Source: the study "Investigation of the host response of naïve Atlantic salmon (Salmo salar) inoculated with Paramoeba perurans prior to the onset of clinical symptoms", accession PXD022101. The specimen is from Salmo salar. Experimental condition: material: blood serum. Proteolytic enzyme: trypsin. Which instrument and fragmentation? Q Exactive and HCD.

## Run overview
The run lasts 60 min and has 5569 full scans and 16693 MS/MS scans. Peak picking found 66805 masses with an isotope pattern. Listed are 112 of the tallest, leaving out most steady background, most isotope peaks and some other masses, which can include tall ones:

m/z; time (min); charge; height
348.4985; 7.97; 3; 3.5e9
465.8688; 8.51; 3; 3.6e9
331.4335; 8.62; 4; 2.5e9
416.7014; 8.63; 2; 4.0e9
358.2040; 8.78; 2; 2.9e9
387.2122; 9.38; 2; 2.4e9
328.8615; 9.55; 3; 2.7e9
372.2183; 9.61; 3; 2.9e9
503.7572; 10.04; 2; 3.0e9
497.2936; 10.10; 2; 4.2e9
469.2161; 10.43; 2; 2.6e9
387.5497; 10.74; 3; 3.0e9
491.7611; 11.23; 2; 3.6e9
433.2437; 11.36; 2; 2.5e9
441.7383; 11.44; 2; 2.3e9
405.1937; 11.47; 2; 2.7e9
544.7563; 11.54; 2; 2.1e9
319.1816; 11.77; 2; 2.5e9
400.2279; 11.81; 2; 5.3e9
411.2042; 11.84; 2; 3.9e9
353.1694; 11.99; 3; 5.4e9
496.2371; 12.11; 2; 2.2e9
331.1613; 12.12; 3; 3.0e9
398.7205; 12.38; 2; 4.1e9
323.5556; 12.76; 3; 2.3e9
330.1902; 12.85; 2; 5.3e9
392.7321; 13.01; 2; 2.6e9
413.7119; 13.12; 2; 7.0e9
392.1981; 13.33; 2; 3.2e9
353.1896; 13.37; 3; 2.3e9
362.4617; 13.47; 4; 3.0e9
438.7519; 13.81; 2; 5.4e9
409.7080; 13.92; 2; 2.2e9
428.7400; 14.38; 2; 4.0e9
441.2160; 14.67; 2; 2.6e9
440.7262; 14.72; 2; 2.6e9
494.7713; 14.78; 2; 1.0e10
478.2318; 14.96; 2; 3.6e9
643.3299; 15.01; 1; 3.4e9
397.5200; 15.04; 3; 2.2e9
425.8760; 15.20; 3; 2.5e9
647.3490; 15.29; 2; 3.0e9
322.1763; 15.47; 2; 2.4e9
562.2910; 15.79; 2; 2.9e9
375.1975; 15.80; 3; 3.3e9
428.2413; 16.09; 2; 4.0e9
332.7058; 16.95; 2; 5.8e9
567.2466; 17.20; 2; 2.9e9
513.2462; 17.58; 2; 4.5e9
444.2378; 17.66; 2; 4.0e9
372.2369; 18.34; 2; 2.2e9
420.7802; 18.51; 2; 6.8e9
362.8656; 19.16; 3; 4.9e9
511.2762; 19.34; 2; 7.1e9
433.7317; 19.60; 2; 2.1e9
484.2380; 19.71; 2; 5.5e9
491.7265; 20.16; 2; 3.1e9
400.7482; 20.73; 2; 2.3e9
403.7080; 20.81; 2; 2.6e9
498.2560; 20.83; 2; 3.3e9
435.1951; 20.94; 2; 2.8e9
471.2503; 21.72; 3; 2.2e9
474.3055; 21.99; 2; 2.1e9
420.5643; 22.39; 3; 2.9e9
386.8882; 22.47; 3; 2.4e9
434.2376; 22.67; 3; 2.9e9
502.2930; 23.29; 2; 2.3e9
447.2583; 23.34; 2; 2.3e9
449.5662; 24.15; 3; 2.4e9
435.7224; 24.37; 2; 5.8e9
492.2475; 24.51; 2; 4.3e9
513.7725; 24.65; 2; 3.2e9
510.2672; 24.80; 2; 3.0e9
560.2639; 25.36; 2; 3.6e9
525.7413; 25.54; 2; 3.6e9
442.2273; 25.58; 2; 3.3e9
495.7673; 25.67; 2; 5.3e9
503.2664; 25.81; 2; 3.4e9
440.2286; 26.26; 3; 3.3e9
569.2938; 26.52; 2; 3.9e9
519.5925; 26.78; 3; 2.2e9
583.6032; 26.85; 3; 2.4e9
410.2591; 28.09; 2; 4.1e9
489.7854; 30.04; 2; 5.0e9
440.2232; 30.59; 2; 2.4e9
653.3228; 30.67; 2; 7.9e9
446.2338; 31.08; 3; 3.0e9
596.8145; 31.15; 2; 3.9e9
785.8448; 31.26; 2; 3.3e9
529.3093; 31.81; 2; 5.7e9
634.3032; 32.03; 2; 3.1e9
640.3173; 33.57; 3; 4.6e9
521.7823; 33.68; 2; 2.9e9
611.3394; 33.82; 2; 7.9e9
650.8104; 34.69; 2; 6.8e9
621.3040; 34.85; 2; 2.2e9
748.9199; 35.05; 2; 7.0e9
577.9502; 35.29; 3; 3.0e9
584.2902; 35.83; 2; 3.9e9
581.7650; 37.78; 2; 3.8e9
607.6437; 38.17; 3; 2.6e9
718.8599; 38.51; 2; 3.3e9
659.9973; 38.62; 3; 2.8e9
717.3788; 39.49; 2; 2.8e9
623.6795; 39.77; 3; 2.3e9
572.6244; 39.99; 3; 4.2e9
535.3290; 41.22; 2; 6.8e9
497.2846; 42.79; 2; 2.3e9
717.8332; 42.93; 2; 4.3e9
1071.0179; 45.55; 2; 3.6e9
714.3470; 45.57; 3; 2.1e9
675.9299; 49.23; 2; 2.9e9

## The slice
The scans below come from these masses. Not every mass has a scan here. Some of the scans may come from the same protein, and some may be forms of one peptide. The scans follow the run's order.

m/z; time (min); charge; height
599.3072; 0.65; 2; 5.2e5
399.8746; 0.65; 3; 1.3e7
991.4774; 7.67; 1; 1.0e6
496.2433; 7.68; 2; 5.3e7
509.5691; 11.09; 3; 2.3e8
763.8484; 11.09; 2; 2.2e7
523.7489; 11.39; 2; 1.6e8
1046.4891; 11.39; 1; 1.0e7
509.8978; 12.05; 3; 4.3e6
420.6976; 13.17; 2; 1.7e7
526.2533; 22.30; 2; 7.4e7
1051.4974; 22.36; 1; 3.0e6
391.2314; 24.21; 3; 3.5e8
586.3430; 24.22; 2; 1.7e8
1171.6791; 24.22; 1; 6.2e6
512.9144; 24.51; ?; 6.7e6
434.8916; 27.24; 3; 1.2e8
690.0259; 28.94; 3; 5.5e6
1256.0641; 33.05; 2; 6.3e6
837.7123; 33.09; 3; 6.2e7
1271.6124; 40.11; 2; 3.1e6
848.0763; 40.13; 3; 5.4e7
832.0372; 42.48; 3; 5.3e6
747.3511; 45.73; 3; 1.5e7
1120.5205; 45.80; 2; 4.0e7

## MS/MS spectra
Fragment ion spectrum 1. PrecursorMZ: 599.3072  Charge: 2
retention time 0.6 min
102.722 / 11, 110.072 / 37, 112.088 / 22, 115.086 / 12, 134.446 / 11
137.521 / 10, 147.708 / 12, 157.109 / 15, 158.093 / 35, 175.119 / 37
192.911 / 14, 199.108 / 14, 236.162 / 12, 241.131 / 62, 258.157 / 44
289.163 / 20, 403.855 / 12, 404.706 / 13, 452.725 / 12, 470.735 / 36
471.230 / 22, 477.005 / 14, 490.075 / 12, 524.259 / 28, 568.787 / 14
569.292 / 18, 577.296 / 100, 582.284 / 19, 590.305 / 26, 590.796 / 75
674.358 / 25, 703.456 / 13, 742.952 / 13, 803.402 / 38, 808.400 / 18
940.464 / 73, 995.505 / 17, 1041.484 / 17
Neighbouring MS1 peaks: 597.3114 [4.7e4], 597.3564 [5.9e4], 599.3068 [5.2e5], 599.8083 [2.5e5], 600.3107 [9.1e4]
Possible sequences:
1) TRHENVATGGR (near certain)
Protein: Uncharacterized protein isoform X1 (LOC106605344, A0A1S3RWS0)
What each peak is: immonium H (110.072); immonium R-17 (112.088); y_1-18 (157.109); y_1-17 (158.093); y_1 (175.119); b_2-17 (241.131); b_2 (258.157); y_3 (289.163); b_7^2 (404.706); y_9^2 (470.735); b_4 (524.259); parent-18^2 (590.305); parent-17^2 (590.796); y_7 (674.358); y_8 (803.402); b_7 (808.400); y_9 (940.464)

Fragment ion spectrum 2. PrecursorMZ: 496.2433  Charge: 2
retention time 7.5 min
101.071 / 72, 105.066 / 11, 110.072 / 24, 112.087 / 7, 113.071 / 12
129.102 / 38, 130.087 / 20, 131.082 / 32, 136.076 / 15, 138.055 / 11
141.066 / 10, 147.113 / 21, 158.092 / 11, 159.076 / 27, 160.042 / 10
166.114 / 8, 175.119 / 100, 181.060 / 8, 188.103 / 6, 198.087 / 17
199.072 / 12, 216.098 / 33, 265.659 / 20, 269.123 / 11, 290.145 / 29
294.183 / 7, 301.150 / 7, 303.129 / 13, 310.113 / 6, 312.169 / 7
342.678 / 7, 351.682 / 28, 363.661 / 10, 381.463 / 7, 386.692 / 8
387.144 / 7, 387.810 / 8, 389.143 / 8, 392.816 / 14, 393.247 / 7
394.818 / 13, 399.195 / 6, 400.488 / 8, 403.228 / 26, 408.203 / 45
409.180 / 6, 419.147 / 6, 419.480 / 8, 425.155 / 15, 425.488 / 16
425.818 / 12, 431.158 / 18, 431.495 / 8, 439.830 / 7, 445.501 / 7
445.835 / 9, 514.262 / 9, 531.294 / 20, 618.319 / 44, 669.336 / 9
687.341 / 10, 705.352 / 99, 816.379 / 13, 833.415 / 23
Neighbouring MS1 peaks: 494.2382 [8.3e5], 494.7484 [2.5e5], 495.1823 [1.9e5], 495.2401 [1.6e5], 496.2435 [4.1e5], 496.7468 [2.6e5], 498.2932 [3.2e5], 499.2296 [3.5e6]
Possible sequences:
1) ASQSSQLDR (near certain)
Protein: Uncharacterized protein isoform X1 (LOC106605344, A0A1S3RWS0)
What each peak is: immonium Q (101.071); immonium R-17 (112.087); a_2 (131.082); b_2-18 (141.066); y_1-17 (158.092); b_2 (159.076); y_1 (175.119); internal SQ-28 (188.103); internal SQ-18 (198.087); internal SQ (216.098); b_3-18 (269.123); y_2 (290.145); y_5-17^2 (301.150); internal SQS (303.129); y_3 (403.228); y_7-18^2 (408.203); y_4-17 (514.262); y_4 (531.294); y_5 (618.319); y_6-18 (687.341); y_6 (705.352); y_7-17 (816.379); y_7 (833.415)

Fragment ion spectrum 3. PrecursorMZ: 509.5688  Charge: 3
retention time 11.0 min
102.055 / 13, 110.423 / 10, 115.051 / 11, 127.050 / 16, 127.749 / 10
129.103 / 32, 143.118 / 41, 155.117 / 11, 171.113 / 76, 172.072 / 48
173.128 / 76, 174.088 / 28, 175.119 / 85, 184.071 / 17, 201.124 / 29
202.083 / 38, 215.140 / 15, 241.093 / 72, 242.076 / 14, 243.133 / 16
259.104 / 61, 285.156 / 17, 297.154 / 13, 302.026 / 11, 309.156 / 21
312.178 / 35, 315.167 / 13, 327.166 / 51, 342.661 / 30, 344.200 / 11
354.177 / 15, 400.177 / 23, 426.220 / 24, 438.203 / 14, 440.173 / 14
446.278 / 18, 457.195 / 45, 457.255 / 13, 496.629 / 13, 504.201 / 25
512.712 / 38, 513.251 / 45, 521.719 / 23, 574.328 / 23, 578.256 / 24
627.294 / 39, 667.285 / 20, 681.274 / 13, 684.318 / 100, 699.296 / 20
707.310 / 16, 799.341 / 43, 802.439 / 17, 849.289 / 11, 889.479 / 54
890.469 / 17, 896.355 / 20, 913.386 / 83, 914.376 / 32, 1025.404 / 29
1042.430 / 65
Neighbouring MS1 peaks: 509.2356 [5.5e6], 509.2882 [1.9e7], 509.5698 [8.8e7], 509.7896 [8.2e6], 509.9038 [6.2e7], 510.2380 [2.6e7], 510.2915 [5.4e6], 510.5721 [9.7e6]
Possible sequences:
1) IGNSLENDGNSNHR (near certain)
Protein: Uncharacterized protein isoform X1 (LOC106605344, A0A1S3RWS0)
What each peak is: immonium E (102.055); a_2 (143.118); b_2 (171.113); internal GN (172.072); internal SL-28 (173.128); internal NS-28 (174.088); y_1 (175.119); internal NS-18 (184.071); internal SL (201.124); internal NS (202.083); internal LE-28 (215.140); internal GNS-18 (241.093); internal LE (243.133); internal GNS (259.104); b_3 (285.156); internal NSL-18 (297.154); y_2 (312.178); internal NSL (315.167); y_6^2 (342.661); b_4-18 (354.177); y_7^2 (400.177); y_3 (426.220); y_8^2 (457.195); y_9-18^2 (512.712); y_4 (513.251); y_9^2 (521.719); y_10^2 (578.256); y_5 (627.294); y_6-17 (667.285); y_6 (684.318); y_13^2 (707.310); y_7 (799.341); y_8-17 (896.355); y_8 (913.386); y_9-17 (1025.404); y_9 (1042.430)

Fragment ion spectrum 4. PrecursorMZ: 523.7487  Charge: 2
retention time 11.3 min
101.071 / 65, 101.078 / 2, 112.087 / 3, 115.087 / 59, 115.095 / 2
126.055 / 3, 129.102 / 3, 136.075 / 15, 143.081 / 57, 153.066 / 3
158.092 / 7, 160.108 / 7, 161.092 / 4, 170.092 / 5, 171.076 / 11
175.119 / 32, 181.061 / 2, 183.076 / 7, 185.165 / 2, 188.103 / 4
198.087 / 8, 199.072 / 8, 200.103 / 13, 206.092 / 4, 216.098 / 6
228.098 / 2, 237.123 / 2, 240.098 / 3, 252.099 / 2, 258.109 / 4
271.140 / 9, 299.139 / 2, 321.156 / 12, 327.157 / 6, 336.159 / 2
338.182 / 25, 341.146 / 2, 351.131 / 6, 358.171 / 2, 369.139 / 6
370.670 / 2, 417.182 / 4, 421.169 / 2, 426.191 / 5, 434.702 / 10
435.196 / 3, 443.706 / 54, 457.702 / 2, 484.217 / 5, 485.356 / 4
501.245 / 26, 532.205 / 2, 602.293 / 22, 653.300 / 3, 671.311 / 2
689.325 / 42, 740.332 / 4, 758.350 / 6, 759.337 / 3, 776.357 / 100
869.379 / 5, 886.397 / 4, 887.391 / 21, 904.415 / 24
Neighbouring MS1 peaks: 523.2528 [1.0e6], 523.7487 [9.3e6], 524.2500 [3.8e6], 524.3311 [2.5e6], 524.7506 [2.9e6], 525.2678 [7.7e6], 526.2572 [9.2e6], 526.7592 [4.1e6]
Possible sequences:
1) AAQSSTYYR (near certain)
Protein: Uncharacterized protein isoform X1 (LOC106605344, A0A1S3RWS0)
What each peak is: immonium Q (101.071); immonium R-17 (112.087); a_2 (115.087); immonium Y (136.075); b_2 (143.081); y_1-17 (158.092); y_1 (175.119); internal QS-28 (188.103); internal QS-18 (198.087); internal AQ (200.103); internal QS (216.098); b_3 (271.140); y_2-17 (321.156); y_5-18^2 (336.159); y_2 (338.182); b_4-17 (341.146); b_4 (358.171); y_7-18^2 (443.706); y_3-17 (484.217); y_3 (501.245); y_4 (602.293); y_5-18 (671.311); y_5 (689.325); y_6-18 (758.350); y_6-17 (759.337); y_6 (776.357); y_7-18 (886.397); y_7-17 (887.391); y_7 (904.415)

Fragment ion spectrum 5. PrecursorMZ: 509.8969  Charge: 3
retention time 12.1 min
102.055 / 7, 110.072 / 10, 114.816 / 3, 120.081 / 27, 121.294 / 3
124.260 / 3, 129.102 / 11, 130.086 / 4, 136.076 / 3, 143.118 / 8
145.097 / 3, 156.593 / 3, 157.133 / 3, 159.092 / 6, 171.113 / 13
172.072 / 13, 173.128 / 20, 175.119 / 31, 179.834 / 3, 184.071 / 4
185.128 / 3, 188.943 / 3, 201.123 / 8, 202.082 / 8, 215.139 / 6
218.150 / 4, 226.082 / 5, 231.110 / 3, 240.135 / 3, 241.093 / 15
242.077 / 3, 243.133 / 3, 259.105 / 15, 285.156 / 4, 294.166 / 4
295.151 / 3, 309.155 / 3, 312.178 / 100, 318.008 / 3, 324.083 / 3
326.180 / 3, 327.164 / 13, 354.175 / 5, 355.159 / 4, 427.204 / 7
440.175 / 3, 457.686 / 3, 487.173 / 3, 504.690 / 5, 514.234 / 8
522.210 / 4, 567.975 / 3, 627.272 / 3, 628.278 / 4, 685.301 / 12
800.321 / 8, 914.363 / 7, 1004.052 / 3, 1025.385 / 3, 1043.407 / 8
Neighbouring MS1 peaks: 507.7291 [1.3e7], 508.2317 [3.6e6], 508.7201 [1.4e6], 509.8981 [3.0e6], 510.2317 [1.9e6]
Against scan 3, this peptide measures about 0.98 Da heavier. Recurring here: that scan's b_2, b_3, y_1 and y_2. Moved by the same mass: scan 3's y_3 to 427.204, y_4 to 514.234, y_5 to 628.278, y_6 to 685.301, y_7 to 800.321.
Possible sequences:
1) IGNSLENDGNSN[+0.9840]HR (near certain)
Protein: Uncharacterized protein isoform X1 (LOC106605344, A0A1S3RWS0)
What each peak is: immonium E (102.055); immonium H (110.072); a_2 (143.118); y_2^2 (156.593); b_2 (171.113); internal GN (172.072); internal SL-28 (173.128); y_1 (175.119); internal NS-18 (184.071); internal SL (201.123); internal NS (202.082); internal LE-28 (215.139); internal GNS-18 (241.093); internal LE (243.133); internal GNS (259.105); b_3 (285.156); y_2-18 (294.166); y_2-17 (295.151); y_2 (312.178); b_4-18 (354.175); b_4-17 (355.159); y_3 (427.204); y_8^2 (457.686); y_4 (514.234); y_9^2 (522.210); y_5 (628.278); y_6 (685.301); y_7 (800.321); y_8 (914.363); y_9-18 (1025.385); y_9 (1043.407)

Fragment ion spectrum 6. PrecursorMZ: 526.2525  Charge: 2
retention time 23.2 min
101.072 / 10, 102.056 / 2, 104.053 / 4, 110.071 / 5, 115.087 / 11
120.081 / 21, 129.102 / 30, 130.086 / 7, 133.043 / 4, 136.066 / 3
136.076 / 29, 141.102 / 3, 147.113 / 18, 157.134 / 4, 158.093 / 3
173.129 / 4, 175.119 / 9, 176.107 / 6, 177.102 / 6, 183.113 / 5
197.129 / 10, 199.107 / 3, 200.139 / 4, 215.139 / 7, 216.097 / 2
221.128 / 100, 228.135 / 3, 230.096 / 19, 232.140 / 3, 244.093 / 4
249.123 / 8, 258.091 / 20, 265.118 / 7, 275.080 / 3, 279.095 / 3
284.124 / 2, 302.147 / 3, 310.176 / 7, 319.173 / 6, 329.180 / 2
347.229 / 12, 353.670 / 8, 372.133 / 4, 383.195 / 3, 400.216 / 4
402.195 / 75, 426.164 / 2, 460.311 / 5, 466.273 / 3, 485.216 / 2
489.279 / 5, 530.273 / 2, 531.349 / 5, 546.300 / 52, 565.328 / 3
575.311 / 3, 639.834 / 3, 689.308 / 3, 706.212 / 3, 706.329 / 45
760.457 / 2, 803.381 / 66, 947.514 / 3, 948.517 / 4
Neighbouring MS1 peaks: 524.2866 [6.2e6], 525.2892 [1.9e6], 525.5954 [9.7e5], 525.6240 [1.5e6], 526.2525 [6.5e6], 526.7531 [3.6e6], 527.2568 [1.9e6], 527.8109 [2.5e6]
Possible sequences:
1) TFPC[+57.0215]GGISGR (near certain)
Protein: Uncharacterized protein isoform X1 (LOC106605344, A0A1S3RWS0)
What each peak is: immonium F (120.081); immonium C(cam) (133.043); y_1-17 (158.093); y_1 (175.119); a_2 (221.128); internal GGI (228.135); internal PC[+57.0215]-28 (230.096); y_2 (232.140); b_2 (249.123); internal PC[+57.0215] (258.091); internal C[+57.0215]GG (275.080); y_3-17 (302.147); y_3 (319.173); y_7^2 (353.670); internal PC[+57.0215]GG (372.133); y_8^2 (402.195); internal PC[+57.0215]GGI (485.216); y_5 (489.279); y_6 (546.300); y_7-17 (689.308); y_7 (706.329); y_8 (803.381)

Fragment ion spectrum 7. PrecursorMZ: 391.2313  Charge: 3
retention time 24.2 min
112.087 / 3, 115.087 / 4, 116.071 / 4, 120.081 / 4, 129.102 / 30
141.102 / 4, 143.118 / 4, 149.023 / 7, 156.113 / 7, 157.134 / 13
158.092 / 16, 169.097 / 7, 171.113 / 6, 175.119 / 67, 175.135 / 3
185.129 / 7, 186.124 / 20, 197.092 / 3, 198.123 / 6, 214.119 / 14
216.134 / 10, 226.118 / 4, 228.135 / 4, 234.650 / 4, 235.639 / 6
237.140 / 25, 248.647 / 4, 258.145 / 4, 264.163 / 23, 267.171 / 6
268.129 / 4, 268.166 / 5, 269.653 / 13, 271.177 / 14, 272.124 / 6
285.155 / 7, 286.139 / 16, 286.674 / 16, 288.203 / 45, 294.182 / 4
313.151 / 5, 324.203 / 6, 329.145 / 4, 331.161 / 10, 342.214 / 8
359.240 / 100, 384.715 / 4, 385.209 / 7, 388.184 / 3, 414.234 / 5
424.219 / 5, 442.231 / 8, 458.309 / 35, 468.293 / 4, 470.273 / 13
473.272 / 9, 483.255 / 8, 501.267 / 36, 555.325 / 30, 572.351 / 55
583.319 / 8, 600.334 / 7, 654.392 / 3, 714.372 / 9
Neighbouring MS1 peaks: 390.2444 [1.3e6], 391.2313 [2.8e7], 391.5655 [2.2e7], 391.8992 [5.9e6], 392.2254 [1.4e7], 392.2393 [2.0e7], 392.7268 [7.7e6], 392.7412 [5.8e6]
Possible sequences:
1) SKDGLVNVALR (near certain)
Protein: Uncharacterized protein isoform X1 (LOC106605344, A0A1S3RWS0)
What each peak is: immonium R-17 (112.087); internal GL-28 (143.118); internal AL-28 (157.134); y_1-17 (158.092); internal GL (171.113); y_1 (175.119); internal AL (185.129); internal VN-28 (186.124); b_2-18 (198.123); internal VN (214.119); b_2 (216.134); y_2-17 (271.177); internal NVA (285.155); internal DGL (286.139); y_2 (288.203); b_3-18 (313.151); b_3 (331.161); y_3-17 (342.214); y_3 (359.240); internal DGLV (385.209); b_4 (388.184); internal KDGL (414.234); y_4 (458.309); a_5 (473.272); b_5-18 (483.255); b_5 (501.267); y_5-17 (555.325); y_5 (572.351); b_6 (600.334); y_6-17 (654.392); b_7 (714.372)

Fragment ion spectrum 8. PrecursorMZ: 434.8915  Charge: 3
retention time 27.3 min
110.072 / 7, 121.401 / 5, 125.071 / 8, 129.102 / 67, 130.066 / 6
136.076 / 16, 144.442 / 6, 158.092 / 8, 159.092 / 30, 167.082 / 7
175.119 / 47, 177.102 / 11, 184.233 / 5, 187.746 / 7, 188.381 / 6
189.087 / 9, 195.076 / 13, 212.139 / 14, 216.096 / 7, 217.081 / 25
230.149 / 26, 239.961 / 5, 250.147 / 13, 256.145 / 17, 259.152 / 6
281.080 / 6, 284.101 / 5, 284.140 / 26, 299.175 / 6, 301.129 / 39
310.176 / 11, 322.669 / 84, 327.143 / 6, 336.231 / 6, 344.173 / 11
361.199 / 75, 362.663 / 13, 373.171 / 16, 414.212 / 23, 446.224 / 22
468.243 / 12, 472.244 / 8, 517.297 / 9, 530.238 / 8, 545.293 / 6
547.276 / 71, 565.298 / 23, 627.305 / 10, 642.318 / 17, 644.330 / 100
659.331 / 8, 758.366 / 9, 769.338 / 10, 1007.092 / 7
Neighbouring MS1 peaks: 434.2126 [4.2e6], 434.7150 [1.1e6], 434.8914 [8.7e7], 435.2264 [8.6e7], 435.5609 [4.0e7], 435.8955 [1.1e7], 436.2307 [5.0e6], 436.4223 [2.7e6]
Possible sequences:
1) TKSEVNPWWR (near certain)
Protein: Uncharacterized protein isoform X1 (LOC106605344, A0A1S3RWS0)
What each peak is: y_1-17 (158.092); b_3^2 (159.092); y_1 (175.119); internal SE-28 (189.087); b_2-18 (212.139); internal SE (217.081); b_2 (230.149); internal PW-28 (256.145); internal PW (284.140); y_4^2 (322.669); y_2-17 (344.173); y_2 (361.199); b_4 (446.224); a_5 (517.297); b_5 (545.293); y_3 (547.276); y_4-17 (627.305); y_4 (644.330); b_6 (659.331); y_5 (758.366)

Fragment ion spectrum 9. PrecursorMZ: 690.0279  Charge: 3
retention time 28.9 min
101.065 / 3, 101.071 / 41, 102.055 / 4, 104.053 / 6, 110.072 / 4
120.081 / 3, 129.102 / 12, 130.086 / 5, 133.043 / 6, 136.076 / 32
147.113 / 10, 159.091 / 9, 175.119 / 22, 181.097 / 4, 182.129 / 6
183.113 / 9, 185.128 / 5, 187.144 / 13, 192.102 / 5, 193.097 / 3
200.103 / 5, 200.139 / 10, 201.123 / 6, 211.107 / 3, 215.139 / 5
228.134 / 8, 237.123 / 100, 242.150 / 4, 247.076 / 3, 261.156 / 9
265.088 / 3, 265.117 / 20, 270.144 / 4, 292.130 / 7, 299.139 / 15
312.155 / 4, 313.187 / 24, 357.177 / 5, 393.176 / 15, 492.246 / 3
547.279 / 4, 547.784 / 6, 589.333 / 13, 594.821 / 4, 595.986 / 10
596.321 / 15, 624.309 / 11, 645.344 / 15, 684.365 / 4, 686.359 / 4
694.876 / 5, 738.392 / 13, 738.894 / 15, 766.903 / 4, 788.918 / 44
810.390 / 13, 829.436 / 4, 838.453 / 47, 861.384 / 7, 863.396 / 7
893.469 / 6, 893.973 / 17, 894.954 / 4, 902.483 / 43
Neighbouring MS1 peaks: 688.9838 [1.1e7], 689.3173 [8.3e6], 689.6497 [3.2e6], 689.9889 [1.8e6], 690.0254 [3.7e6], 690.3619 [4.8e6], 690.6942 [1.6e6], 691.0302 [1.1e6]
Possible sequences:
1) TYQVTSVTITNRDTLAER (near certain)
Protein: Uncharacterized protein isoform X1 (LOC106605344, A0A1S3RWS0)
What each peak is: immonium Q (101.071); immonium E (102.055); immonium Y (136.076); y_1 (175.119); internal VT-18 (183.113); internal LA (185.128); internal TI-28 (187.144); internal QV-28 (200.139); internal VT (201.123); internal TI (215.139); internal QV (228.134); a_2 (237.123); b_2 (265.117); internal YQ (292.130); b_3 (393.176); b_4 (492.246); y_5 (589.333); y_10^2 (594.821); y_11^2 (645.344); y_12^2 (694.876); y_13^2 (738.392); y_13^2+i (738.894); y_14^2 (788.918); y_15^2 (838.453); y_16-18^2 (893.469); y_16-17^2 (893.973); y_16^2 (902.483)

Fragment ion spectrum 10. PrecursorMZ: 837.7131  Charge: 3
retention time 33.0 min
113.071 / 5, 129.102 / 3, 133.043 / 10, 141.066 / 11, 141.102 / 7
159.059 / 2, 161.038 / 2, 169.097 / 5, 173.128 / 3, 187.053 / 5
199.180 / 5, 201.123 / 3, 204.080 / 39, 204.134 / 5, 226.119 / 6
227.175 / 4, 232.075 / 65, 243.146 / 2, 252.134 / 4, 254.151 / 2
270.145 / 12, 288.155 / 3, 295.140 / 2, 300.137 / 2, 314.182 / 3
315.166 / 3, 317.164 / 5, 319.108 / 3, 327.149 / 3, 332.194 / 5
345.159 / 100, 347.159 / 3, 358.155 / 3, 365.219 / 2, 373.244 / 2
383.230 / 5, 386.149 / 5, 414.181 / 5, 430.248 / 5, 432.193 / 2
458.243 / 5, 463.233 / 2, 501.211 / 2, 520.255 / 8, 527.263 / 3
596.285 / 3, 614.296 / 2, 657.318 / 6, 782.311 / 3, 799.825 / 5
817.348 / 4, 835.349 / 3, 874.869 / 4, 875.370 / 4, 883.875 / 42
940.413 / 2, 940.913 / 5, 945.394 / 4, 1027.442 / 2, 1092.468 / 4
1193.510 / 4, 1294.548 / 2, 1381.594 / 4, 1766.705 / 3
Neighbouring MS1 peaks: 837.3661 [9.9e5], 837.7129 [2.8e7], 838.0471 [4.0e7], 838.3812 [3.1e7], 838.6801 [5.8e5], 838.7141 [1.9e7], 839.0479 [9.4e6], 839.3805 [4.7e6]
Possible sequences:
1) C[+57.0215]ALISSIPAGC[+57.0215]STTFQC[+57.0215]HGMQGK (near certain)
Protein: Uncharacterized protein isoform X1 (LOC106605344, A0A1S3RWS0)
What each peak is: y_1-18 (129.102); a_1 (133.043); internal PA-28 (141.102); internal PA (169.097); internal IS-28 (173.128); internal LI-28 (199.180); internal IS (201.123); a_2 (204.080); y_2 (204.134); internal PAG (226.119); internal LI (227.175); b_2 (232.075); internal ISS-18 (270.145); internal ISS (288.155); y_3-18 (314.182); y_3-17 (315.166); a_3 (317.164); b_3-18 (327.149); y_3 (332.194); b_3 (345.159); internal PAGC[+57.0215] (386.149); a_4 (430.248); b_4 (458.243); y_4 (463.233); y_5 (520.255); b_5-18 (527.263); b_6-18 (614.296); y_6 (657.318); y_14^2 (799.825); y_7 (817.348); y_15^2 (835.349); y_16-18^2 (874.869); y_16-17^2 (875.370); y_16^2 (883.875); y_17^2 (940.413); y_17^2+i (940.913); y_8 (945.394); y_19^2 (1027.442); y_9 (1092.468); y_10 (1193.510); y_11 (1294.548); y_12 (1381.594)

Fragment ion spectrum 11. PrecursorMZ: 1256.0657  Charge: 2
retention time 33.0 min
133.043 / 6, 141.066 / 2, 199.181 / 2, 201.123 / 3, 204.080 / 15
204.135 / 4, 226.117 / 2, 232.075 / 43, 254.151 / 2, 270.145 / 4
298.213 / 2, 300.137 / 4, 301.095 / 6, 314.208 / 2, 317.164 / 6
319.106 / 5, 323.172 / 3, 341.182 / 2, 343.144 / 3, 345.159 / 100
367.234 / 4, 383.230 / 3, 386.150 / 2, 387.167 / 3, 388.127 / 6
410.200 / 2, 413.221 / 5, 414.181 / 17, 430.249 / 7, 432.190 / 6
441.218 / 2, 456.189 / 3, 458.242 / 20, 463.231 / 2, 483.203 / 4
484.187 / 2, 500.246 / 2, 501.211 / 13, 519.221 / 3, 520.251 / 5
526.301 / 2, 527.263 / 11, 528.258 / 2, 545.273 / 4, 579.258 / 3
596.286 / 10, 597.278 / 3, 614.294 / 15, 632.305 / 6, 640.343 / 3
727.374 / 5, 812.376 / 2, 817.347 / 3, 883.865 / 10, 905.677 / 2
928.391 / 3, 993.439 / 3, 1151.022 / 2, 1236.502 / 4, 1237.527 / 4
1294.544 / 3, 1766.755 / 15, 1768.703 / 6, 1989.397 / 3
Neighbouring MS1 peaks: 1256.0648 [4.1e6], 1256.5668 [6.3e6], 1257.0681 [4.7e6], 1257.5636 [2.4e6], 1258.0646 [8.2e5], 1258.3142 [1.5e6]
Same neutral mass as scan 10, in a different charge state and at about the same time. The peaks in common include scan 10's b_3, b_4, y_2, y_4, y_5, y_7, y_11 and y_16^2.
Possible sequences:
1) C[+57.0215]ALISSIPAGC[+57.0215]STTFQC[+57.0215]HGMQGK (near certain)
Protein: Uncharacterized protein isoform X1 (LOC106605344, A0A1S3RWS0)
What each peak is: a_1 (133.043); internal IS (201.123); a_2 (204.080); y_2 (204.135); internal PAG (226.117); b_2 (232.075); internal ALI (298.213); internal LIS (314.208); a_3 (317.164); b_3 (345.159); internal PAGC[+57.0215] (386.150); a_4 (430.249); b_4 (458.242); y_4 (463.231); y_5 (520.251); b_5-18 (527.263); b_5 (545.273); b_6-18 (614.294); b_6 (632.305); b_7-18 (727.374); y_7 (817.347); y_16^2 (883.865); y_8-17 (928.391); y_11 (1294.544); y_16 (1766.755)

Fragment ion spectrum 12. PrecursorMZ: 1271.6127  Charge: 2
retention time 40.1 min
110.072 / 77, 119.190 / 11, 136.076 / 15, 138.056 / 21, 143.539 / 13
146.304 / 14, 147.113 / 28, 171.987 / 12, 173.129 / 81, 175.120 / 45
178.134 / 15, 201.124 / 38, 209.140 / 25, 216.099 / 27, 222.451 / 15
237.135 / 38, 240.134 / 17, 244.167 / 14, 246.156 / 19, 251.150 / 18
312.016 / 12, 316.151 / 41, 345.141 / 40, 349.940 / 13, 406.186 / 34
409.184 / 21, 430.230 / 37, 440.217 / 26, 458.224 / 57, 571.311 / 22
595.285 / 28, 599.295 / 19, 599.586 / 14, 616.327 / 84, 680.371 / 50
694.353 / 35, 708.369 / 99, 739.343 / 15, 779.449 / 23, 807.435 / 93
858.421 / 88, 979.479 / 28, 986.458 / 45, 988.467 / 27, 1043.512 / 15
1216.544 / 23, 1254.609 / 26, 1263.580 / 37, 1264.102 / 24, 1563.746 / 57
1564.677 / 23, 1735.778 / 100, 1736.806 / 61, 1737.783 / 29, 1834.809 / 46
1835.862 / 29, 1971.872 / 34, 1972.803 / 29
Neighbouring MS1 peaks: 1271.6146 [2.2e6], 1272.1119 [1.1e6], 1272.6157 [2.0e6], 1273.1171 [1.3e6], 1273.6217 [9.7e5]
Possible sequences:
1) ISGAEIHVGDSLFNNGNSNPLC[+57.0215]AR (near certain)
Protein: Uncharacterized protein isoform X1 (LOC106605344, A0A1S3RWS0)
What each peak is: immonium H (110.072); a_2 (173.129); y_1 (175.120); b_2 (201.124); internal HV-28 (209.140); internal SGA (216.099); internal HV (237.135); b_3-18 (240.134); y_2 (246.156); internal IH (251.150); internal DSL (316.151); internal SGAE (345.141); y_3 (406.186); internal HVGD (409.184); a_5 (430.230); b_5-18 (440.217); b_5 (458.224); b_6 (571.311); y_5-17 (599.295); y_5 (616.327); a_7 (680.371); b_7 (708.369); b_8 (807.435); b_10 (979.479); y_18^2 (986.458); y_9 (988.467); y_11 (1216.544); y_14 (1563.746); y_16 (1735.778); y_18 (1971.872)

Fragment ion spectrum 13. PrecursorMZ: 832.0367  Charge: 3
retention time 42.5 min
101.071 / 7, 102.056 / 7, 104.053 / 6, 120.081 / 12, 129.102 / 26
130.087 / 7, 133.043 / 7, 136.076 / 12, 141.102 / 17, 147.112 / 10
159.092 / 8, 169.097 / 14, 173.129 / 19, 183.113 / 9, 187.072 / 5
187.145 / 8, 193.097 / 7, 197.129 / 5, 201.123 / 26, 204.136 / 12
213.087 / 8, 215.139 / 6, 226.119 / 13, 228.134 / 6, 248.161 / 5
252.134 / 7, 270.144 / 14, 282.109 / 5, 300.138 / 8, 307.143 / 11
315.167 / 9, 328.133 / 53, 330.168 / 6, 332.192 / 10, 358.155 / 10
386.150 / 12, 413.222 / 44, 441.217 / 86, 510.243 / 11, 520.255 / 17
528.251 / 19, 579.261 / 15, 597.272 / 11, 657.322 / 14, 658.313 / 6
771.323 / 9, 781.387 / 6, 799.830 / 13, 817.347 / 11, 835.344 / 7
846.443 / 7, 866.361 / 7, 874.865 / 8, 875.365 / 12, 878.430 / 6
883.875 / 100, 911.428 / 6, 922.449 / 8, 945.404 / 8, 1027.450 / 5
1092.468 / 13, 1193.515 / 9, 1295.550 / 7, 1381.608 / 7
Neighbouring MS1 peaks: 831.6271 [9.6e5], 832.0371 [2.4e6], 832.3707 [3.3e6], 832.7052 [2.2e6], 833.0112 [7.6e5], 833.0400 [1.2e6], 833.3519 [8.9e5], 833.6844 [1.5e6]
Against scan 11, this peptide measures about 17.03 Da lighter. The peaks in common include scan 11's y_2, y_5, y_7 and y_16^2. Shifted by that mass: scan 11's b_3 to 328.133, b_4 to 441.217, b_5 to 528.251.
Possible sequences:
1) C[+39.9949]ALISSIPAGC[+57.0215]STTFQC[+57.0215]HGMQGK (likely)
Protein: Uncharacterized protein isoform X1 (LOC106605344, A0A1S3RWS0), if the peptide is right
What each peak is: immonium Q (101.071); immonium M (104.053); immonium F (120.081); y_1-18 (129.102); y_1-17 (130.087); immonium C(cam) (133.043); internal PA-28 (141.102); y_1 (147.112); internal PA (169.097); internal IS-28 (173.129); internal IS-18 (183.113); internal IS (201.123); y_2 (204.136); internal PAG (226.119); a_3 (300.138); y_3-17 (315.167); b_3 (328.133); y_3 (332.192); internal PAGC[+57.0215] (386.150); a_4 (413.222); b_4 (441.217); b_5-18 (510.243); y_5 (520.255); b_5 (528.251); y_10^2 (597.272); y_6 (657.322); y_13^2 (771.323); y_14^2 (799.830); y_7 (817.347); y_15^2 (835.344); y_16-18^2 (874.865); y_16-17^2 (875.365); b_9-18 (878.430); y_16^2 (883.875); y_8 (945.404); y_19^2 (1027.450); y_9 (1092.468); y_10 (1193.515); y_12 (1381.608)

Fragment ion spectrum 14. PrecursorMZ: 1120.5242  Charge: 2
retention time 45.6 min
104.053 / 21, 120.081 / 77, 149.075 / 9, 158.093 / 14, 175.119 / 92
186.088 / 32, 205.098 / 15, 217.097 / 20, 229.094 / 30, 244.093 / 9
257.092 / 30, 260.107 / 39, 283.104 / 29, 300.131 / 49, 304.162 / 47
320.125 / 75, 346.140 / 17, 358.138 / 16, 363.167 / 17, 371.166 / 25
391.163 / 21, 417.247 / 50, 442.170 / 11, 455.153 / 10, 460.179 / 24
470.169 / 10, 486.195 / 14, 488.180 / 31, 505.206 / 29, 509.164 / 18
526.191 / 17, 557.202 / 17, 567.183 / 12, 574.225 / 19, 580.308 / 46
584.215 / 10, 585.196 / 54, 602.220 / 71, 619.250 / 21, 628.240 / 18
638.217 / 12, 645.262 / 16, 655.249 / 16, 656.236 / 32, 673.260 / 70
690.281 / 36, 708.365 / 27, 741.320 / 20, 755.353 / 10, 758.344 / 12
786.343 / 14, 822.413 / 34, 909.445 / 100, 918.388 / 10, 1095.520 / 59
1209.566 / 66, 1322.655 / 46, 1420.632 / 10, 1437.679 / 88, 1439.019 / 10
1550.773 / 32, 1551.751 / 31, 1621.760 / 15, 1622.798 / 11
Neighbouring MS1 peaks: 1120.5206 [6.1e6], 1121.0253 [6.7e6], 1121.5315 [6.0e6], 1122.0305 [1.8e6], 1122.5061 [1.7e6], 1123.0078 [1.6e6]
Possible sequences:
1) FGDANNAIDLNWSNQYLER (near certain)
Protein: Uncharacterized protein isoform X1 (LOC106605344, A0A1S3RWS0)
What each peak is: immonium F (120.081); y_1-17 (158.093); y_1 (175.119); internal AN (186.088); b_2 (205.098); internal NN (229.094); internal GDA (244.093); internal ANN (300.131); y_2 (304.162); b_3 (320.125); internal GDAN (358.138); a_4 (363.167); internal ANNA (371.166); b_4 (391.163); y_3 (417.247); b_5-17 (488.180); b_5 (505.206); y_4 (580.308); b_6-17 (602.220); b_6 (619.250); b_7-17 (673.260); b_7 (690.281); y_5 (708.365); b_8-17 (786.343); y_6 (822.413); y_7 (909.445); b_9 (918.388); y_8 (1095.520); y_9 (1209.566); y_10 (1322.655); y_11 (1437.679); y_12 (1550.773)

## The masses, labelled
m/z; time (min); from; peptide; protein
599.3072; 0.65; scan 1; TRHENVATGGR; Uncharacterized protein isoform X1 (A0A1S3RWS0)
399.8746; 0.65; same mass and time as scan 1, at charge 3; TRHENVATGGR; Uncharacterized protein isoform X1 (A0A1S3RWS0)
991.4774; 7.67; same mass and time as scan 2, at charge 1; ASQSSQLDR; Uncharacterized protein isoform X1 (A0A1S3RWS0)
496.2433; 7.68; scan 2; ASQSSQLDR; Uncharacterized protein isoform X1 (A0A1S3RWS0)
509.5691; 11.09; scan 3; IGNSLENDGNSNHR; Uncharacterized protein isoform X1 (A0A1S3RWS0)
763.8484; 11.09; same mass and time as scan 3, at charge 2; IGNSLENDGNSNHR; Uncharacterized protein isoform X1 (A0A1S3RWS0)
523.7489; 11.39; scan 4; AAQSSTYYR; Uncharacterized protein isoform X1 (A0A1S3RWS0)
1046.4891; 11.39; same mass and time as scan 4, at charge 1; AAQSSTYYR; Uncharacterized protein isoform X1 (A0A1S3RWS0)
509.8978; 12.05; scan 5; IGNSLENDGNSN[+0.9840]HR; Uncharacterized protein isoform X1 (A0A1S3RWS0)
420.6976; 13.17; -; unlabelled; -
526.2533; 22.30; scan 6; TFPC[+57.0215]GGISGR; Uncharacterized protein isoform X1 (A0A1S3RWS0)
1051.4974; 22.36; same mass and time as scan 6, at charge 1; TFPC[+57.0215]GGISGR; Uncharacterized protein isoform X1 (A0A1S3RWS0)
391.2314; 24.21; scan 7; SKDGLVNVALR; Uncharacterized protein isoform X1 (A0A1S3RWS0)
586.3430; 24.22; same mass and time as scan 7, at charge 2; SKDGLVNVALR; Uncharacterized protein isoform X1 (A0A1S3RWS0)
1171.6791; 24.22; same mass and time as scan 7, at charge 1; SKDGLVNVALR; Uncharacterized protein isoform X1 (A0A1S3RWS0)
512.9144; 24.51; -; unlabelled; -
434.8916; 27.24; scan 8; TKSEVNPWWR; Uncharacterized protein isoform X1 (A0A1S3RWS0)
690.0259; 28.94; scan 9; TYQVTSVTITNRDTLAER; Uncharacterized protein isoform X1 (A0A1S3RWS0)
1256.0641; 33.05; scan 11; C[+57.0215]ALISSIPAGC[+57.0215]STTFQC[+57.0215]HGMQGK; Uncharacterized protein isoform X1 (A0A1S3RWS0)
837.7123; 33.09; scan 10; C[+57.0215]ALISSIPAGC[+57.0215]STTFQC[+57.0215]HGMQGK; Uncharacterized protein isoform X1 (A0A1S3RWS0)
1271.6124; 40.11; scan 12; ISGAEIHVGDSLFNNGNSNPLC[+57.0215]AR; Uncharacterized protein isoform X1 (A0A1S3RWS0)
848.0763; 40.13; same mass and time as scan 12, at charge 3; ISGAEIHVGDSLFNNGNSNPLC[+57.0215]AR; Uncharacterized protein isoform X1 (A0A1S3RWS0)
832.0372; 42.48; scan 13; C[+39.9949]ALISSIPAGC[+57.0215]STTFQC[+57.0215]HGMQGK (uncertain); Uncharacterized protein isoform X1 (A0A1S3RWS0), if the peptide is right
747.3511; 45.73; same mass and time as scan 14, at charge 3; FGDANNAIDLNWSNQYLER; Uncharacterized protein isoform X1 (A0A1S3RWS0)
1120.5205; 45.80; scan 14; FGDANNAIDLNWSNQYLER; Uncharacterized protein isoform X1 (A0A1S3RWS0)

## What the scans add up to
- Scans 1, 2, 3, 4, 5, 6, 7, 8, 9, 10, 11, 12 and 14: 11 peptides of Uncharacterized protein isoform X1 (LOC106605344, A0A1S3RWS0). These scans cover residues 19-29, 32-40, 78-95, 103-139, 225-234, 356-394, 433-456 and 467-476 of its 530 residues. Scan 13 may belong here too.